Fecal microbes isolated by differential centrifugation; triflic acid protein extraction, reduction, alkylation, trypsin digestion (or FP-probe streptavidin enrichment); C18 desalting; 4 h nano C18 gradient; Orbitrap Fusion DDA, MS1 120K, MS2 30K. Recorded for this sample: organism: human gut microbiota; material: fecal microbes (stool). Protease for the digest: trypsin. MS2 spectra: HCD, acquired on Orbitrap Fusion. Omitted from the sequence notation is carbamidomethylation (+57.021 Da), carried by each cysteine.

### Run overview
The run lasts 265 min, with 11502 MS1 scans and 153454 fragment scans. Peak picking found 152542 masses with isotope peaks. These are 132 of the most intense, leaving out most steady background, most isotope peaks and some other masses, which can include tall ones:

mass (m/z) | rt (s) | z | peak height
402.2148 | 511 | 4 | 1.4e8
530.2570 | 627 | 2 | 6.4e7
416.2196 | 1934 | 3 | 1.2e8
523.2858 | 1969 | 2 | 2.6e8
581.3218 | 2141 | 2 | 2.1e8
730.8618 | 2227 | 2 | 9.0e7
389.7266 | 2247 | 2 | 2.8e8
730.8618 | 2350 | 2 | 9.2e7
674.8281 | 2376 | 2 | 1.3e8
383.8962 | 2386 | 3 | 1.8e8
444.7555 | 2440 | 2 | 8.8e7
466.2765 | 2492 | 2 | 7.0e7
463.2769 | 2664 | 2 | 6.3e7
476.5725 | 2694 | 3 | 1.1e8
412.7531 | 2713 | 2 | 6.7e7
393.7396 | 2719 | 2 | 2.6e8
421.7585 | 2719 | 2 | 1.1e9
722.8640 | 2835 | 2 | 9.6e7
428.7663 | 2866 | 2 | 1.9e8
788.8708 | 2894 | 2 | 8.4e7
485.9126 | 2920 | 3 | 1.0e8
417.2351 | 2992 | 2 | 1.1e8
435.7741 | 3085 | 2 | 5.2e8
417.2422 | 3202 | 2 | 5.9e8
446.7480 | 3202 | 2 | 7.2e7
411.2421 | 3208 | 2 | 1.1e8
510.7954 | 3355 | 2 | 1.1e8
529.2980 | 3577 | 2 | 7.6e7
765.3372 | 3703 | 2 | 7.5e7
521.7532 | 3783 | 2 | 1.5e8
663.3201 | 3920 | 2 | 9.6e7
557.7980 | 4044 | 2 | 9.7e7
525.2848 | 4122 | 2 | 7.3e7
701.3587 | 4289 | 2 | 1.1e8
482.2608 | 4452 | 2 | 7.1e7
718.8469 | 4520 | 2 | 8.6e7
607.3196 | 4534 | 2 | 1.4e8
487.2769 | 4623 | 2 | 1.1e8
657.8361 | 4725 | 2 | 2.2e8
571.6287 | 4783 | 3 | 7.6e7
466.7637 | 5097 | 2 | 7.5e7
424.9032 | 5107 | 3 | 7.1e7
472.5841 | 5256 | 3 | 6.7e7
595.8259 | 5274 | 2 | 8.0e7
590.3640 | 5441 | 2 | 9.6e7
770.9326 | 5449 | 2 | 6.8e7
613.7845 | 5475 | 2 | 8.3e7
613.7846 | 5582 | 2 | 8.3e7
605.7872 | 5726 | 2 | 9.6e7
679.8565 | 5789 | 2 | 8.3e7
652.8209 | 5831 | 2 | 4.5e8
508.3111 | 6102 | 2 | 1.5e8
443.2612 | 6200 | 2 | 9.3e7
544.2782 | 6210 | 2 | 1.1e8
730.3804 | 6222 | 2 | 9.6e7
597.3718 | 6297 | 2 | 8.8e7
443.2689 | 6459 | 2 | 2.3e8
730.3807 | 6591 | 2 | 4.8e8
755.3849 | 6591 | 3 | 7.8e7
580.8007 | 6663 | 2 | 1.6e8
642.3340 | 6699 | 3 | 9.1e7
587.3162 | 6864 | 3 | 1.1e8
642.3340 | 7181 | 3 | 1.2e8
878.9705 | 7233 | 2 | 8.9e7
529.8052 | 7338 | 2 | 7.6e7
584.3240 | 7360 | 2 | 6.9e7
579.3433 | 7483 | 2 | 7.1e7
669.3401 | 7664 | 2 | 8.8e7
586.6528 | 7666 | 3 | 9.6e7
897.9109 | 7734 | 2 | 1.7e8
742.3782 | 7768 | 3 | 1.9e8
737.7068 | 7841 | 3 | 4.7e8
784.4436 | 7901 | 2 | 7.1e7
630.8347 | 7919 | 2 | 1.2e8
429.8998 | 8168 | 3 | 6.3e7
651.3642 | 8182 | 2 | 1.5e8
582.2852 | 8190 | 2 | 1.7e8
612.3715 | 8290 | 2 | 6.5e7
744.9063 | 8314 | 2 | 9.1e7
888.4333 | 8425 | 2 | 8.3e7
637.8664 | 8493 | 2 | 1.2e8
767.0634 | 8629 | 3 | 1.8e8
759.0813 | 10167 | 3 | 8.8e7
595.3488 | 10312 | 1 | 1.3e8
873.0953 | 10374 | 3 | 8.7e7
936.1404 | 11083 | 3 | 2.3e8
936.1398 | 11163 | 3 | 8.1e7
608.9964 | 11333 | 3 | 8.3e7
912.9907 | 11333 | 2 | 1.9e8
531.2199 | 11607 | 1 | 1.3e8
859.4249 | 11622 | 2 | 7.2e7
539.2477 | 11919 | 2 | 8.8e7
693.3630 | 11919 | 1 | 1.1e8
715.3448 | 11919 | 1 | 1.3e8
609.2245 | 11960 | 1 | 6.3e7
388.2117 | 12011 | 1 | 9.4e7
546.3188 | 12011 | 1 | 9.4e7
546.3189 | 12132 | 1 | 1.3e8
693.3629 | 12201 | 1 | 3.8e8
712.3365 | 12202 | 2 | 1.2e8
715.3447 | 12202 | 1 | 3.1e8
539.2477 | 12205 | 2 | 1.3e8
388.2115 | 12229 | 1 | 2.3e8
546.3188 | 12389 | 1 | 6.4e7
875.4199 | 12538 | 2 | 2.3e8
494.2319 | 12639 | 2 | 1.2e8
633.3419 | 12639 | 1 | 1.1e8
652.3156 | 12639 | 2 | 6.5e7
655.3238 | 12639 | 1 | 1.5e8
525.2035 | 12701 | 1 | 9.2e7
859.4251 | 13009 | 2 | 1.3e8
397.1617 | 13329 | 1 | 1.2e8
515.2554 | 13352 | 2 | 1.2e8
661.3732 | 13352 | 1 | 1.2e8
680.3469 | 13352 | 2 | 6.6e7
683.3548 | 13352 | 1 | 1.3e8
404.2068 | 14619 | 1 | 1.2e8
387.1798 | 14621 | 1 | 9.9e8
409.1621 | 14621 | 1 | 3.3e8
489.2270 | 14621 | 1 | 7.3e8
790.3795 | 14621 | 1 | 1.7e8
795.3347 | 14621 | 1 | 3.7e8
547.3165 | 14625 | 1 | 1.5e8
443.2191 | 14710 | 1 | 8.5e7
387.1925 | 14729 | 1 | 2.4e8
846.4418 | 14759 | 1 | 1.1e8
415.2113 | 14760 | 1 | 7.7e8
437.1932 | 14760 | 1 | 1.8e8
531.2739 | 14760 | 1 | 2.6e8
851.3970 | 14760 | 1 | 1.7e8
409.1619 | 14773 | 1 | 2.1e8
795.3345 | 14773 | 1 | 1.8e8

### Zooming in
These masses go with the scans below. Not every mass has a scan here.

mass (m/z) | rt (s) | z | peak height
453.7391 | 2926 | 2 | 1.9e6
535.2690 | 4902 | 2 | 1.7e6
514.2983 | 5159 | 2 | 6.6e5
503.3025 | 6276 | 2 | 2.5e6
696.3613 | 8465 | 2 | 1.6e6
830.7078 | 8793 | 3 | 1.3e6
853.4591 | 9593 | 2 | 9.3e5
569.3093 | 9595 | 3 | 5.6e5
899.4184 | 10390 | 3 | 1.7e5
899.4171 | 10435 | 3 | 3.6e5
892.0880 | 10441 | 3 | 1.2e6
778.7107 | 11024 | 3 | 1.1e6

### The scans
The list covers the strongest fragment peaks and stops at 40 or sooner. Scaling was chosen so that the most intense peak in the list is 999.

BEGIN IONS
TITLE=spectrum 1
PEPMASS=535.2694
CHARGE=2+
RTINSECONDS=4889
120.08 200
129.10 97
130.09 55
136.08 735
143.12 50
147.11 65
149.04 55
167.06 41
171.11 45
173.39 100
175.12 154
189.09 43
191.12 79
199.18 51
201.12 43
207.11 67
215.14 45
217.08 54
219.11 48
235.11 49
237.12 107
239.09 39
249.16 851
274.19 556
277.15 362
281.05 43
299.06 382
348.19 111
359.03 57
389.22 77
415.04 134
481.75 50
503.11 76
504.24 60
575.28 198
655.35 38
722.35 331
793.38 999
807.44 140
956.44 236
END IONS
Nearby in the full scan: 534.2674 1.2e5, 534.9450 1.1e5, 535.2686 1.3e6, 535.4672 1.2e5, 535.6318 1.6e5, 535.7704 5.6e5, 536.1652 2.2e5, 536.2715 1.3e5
Peak labels: 175.12: y1; 274.19: y2; 389.22: y3; 504.24: y4; 575.28: y5; 722.35: y6; 793.38: y7; 956.44: y8; 277.15: b2; 348.19: b3; 249.16: a2; 191.12: internal-AF-CO; 207.11: internal-YA-CO; 219.11: internal-AF; 235.11: internal-YA; 120.08: immonium F; 136.08: immonium Y
Interpretation: IYAFADDVR
Probability correct: 0.99

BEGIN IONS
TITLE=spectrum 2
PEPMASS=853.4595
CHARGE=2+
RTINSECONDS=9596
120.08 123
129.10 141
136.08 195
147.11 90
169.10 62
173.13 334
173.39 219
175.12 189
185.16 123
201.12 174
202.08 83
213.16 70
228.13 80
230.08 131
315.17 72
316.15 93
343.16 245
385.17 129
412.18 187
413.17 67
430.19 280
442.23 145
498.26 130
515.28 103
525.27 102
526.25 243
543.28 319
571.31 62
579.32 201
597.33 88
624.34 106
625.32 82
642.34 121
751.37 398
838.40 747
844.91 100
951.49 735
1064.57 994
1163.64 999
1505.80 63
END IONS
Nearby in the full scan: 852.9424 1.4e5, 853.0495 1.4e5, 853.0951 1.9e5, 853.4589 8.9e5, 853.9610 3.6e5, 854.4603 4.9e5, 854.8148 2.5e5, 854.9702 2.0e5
Peak labels: 175.12: y1; 579.32: y4; 751.37: y6; 838.40: y7; 951.49: y8; 1064.57: y9; 1163.64: y10; 1505.80: y13; 201.12: b2; 316.15: b3; 430.19: b4; 543.28: b5; 642.34: b6; 412.18: b4-H2O; 413.17: b4-NH3; 525.27: b5-H2O; 526.25: b5-NH3; 624.34: b6-H2O; 625.32: b6-NH3; 173.13: a2; 515.28: a5; 185.16: internal-IV-CO; 202.08: internal-DN-CO; 213.16: internal-IV; 228.13: internal-NI; 230.08: internal-DN; 343.16: internal-IDN; 442.23: internal-DNIV; 136.08: immonium Y
Interpretation: SIDNIVILSGDQLYR
Probability correct: 0.99

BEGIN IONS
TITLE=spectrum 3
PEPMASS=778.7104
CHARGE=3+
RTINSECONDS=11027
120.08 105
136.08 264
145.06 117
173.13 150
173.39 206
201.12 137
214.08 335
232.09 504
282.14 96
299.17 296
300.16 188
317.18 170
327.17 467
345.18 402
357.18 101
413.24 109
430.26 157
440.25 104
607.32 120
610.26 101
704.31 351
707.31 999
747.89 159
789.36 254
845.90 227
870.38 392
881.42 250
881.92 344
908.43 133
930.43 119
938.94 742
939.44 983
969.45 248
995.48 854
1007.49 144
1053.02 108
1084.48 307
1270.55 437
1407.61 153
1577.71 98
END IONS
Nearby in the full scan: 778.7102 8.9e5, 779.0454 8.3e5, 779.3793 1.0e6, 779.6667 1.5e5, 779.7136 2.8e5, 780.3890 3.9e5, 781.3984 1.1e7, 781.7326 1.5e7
Peak labels: 610.26: y5; 707.31: y6; 870.38: y7; 969.45: y8; 1084.48: y9; 1270.55: y10; 1407.61: y11; 704.31: y11(2+); 1577.71: y13; 789.36: y13(2+); 845.90: y14(2+); 881.42: y15(2+); 938.94: y16(2+); 995.48: y17(2+); 145.06: b2; 232.09: b3; 345.18: b4; 930.43: y16-NH3(2+); 214.08: b3-H2O; 327.17: b4-H2O; 440.25: b5-H2O; 317.18: a4; 173.13: internal-SL-CO; 201.12: internal-SL; 300.16: internal-IDA; 357.18: internal-DAIG; 413.24: internal-LIDA; 136.08: immonium Y; 881.92: y15(2+) iso1; 939.44: y16(2+) iso1
Interpretation: SGSLIDAIGLHWDVYPSSCSR(+14.02)
Probability correct: 0.85

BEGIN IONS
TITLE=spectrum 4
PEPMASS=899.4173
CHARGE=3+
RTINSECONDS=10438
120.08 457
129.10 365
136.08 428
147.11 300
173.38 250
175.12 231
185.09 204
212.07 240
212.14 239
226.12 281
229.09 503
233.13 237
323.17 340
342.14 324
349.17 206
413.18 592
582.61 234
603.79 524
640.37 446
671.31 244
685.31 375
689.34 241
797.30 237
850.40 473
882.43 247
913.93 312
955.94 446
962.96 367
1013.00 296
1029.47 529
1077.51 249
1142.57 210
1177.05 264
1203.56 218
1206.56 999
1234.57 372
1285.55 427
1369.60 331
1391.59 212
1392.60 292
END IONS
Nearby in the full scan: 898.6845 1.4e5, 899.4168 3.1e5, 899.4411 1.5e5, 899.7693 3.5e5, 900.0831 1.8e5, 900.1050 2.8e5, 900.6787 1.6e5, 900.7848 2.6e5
Peak labels: no assignments
Interpretation: not identified

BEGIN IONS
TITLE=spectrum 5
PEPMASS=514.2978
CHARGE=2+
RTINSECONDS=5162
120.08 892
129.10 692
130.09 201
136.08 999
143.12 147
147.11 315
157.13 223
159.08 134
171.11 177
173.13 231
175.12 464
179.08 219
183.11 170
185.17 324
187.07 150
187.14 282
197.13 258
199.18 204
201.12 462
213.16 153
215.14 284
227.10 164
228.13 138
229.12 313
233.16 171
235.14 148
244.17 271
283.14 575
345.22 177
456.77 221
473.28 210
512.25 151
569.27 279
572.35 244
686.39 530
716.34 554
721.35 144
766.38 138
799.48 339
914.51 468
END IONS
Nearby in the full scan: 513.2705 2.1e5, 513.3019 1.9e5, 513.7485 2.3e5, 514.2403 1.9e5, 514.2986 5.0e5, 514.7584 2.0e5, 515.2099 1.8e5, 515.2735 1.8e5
Peak labels: 175.12: y1; 345.22: y3; 473.28: y4; 572.35: y5; 686.39: y6; 799.48: y7; 914.51: y8; 229.12: b2; 201.12: a2
Interpretation: IDINVQGIR
Probability correct: 0.99

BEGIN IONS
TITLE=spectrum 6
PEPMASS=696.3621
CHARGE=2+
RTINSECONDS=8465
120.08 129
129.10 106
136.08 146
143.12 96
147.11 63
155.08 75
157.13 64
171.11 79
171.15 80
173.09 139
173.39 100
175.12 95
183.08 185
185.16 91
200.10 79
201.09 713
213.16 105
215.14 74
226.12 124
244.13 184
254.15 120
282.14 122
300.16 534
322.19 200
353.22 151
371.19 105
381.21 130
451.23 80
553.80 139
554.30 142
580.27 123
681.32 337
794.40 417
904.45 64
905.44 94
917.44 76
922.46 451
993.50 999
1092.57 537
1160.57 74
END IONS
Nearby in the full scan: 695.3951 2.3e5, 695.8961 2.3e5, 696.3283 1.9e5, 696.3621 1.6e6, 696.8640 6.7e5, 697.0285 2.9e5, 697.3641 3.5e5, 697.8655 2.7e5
Peak labels: 175.12: y1; 322.19: y2; 451.23: y3; 580.27: y4; 681.32: y5; 794.40: y6; 922.46: y7; 993.50: y8; 1092.57: y9; 201.09: b2; 300.16: b3; 904.45: y7-H2O; 905.44: y7-NH3; 183.08: b2-H2O; 282.14: b3-H2O; 381.21: b4-H2O; 173.09: a2; 143.12: internal-AV-CO; 171.11: internal-AV; 200.10: internal-AQ; 215.14: internal-LT; 120.08: immonium F
Interpretation: EAVVAQLTEEFR
Probability correct: 0.99

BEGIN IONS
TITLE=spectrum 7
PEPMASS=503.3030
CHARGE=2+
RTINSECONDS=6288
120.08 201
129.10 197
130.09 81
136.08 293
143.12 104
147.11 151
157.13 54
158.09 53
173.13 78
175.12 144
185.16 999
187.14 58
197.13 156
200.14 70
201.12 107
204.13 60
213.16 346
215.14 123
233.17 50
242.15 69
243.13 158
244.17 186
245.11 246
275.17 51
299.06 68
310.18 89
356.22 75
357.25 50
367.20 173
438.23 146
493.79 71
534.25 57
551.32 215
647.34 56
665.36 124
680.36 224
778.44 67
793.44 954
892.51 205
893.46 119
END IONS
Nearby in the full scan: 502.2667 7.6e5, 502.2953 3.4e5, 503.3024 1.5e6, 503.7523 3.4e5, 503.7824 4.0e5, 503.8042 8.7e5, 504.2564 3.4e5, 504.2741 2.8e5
Peak labels: 147.11: y1; 310.18: y2; 367.20: y3; 438.23: y4; 551.32: y5; 680.36: y6; 793.44: y7; 892.51: y8; 213.16: b2; 129.10: y1-H2O; 130.09: y1-NH3; 185.16: a2; 215.14: internal-LE-CO; 242.15: internal-LAG; 243.13: internal-LE; 356.22: internal-LEL; 136.08: immonium Y
Interpretation: IVLELAGYK
Probability correct: 0.99

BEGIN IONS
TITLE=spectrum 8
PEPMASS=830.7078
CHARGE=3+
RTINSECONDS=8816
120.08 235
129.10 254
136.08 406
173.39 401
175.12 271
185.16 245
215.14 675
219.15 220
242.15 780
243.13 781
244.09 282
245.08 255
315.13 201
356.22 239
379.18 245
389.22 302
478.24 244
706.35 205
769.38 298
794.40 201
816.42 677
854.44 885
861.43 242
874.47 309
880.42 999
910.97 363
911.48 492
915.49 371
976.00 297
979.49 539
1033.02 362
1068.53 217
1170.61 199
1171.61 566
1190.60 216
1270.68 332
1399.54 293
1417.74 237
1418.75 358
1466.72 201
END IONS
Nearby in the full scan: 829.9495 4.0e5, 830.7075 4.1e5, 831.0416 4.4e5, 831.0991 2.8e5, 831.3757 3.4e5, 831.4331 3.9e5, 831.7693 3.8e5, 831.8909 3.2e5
Peak labels: no assignments
Interpretation: unknown

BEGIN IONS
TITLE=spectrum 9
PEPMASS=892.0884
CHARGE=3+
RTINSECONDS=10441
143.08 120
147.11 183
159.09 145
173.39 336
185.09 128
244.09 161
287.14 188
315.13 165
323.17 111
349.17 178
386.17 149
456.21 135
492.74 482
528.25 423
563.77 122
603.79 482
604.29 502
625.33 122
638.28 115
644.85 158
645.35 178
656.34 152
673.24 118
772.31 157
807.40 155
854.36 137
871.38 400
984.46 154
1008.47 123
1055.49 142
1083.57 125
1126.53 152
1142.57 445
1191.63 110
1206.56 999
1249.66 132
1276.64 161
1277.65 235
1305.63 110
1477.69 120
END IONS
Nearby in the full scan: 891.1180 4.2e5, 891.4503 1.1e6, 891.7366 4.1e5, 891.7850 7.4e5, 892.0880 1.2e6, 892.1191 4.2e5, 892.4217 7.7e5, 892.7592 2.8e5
Peak labels: 147.11: y1; 349.17: y3; 638.28: y6; 1008.47: y9; 1206.56: y11; 603.79: y11(2+); 1305.63: y12; 1477.69: y14; 673.24: b6; 772.31: b7; 871.38: b8; 984.46: b9; 1055.49: b10; 1126.53: b11; 1142.57: y11-CH4SO; 854.36: b8-NH3; 143.08: internal-AA; 244.09: internal-AGD; 315.13: internal-AAGD; 456.21: internal-PTQE; 604.29: y11(2+) iso1
Interpretation: NNDEAEVVLAAAGDVPTQEIM(+15.99)AASDK
Probability correct: 0.99

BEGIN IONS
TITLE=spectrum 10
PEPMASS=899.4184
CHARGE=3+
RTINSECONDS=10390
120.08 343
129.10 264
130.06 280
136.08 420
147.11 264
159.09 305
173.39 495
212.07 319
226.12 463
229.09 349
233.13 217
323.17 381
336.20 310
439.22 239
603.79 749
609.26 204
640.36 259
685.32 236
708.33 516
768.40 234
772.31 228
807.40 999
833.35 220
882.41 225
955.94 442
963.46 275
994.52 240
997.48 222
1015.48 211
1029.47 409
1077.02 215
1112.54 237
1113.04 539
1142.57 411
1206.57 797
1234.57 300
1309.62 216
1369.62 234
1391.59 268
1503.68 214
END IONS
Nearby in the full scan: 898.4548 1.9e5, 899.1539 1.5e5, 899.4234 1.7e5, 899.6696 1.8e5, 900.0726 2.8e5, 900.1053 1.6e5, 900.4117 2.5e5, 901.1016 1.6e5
Peak labels: 147.11: y1; 1206.57: y11; 603.79: y11(2+); 1077.02: y21(2+); 1112.54: y22(2+); 1234.57: y24(2+); 229.09: b2; 772.31: b7; 1391.59: b14; 129.10: y1-H2O; 1142.57: y11-CH4SO; 212.07: b2-NH3; 1113.04: y22(2+) iso1
Interpretation: NNDEAEVVLAAAGDVPTQEIM(+15.99)AASDK and a sodium ion in place of a proton (+21.982 Da), position not fixed by the fragments
Probability correct: 0.40

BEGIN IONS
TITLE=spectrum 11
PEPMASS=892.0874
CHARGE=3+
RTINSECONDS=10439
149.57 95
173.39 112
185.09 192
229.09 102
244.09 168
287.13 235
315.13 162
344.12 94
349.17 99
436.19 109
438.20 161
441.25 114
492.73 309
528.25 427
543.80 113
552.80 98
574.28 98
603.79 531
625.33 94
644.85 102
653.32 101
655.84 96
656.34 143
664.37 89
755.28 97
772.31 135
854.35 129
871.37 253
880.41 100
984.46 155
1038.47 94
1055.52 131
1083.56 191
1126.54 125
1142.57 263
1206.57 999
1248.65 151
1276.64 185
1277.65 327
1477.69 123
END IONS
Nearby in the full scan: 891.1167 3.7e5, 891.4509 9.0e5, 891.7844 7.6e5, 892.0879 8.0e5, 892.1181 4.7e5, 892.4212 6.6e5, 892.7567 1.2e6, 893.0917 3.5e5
Same precursor as scan 9 and at about the same time. Recurring here: scan 9's b7, b8, b9, b11, y3, y11, y11(2+) and y14.
Peak labels: 349.17: y3; 880.41: y8; 1206.57: y11; 603.79: y11(2+); 653.32: y12(2+); 1477.69: y14; 229.09: b2; 344.12: b3; 772.31: b7; 871.37: b8; 984.46: b9; 1126.54: b11; 574.28: y6-CH4SO; 1142.57: y11-CH4SO; 755.28: b7-NH3; 854.35: b8-NH3; 1038.47: b10-NH3; 244.09: internal-AGD; 315.13: internal-AAGD
Interpretation: NNDEAEVVLAAAGDVPTQEIM(+15.99)AASDK
Probability correct: 0.90

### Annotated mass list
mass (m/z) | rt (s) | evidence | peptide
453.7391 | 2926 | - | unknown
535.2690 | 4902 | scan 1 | IYAFADDVR
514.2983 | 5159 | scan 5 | IDINVQGIR
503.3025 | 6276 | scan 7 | IVLELAGYK
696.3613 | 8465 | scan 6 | EAVVAQLTEEFR
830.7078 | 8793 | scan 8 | unknown
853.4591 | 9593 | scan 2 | SIDNIVILSGDQLYR
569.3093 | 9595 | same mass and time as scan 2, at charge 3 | SIDNIVILSGDQLYR
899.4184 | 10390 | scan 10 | NNDEAEVVLAAAGDVPTQEIM(+15.99)AASDK plus a sodium ion in place of a proton (+21.982 Da), site not determined (only a guess)
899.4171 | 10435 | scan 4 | unknown
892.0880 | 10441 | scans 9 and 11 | NNDEAEVVLAAAGDVPTQEIM(+15.99)AASDK
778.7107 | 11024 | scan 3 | SGSLIDAIGLHWDVYPSSCSR(+14.02)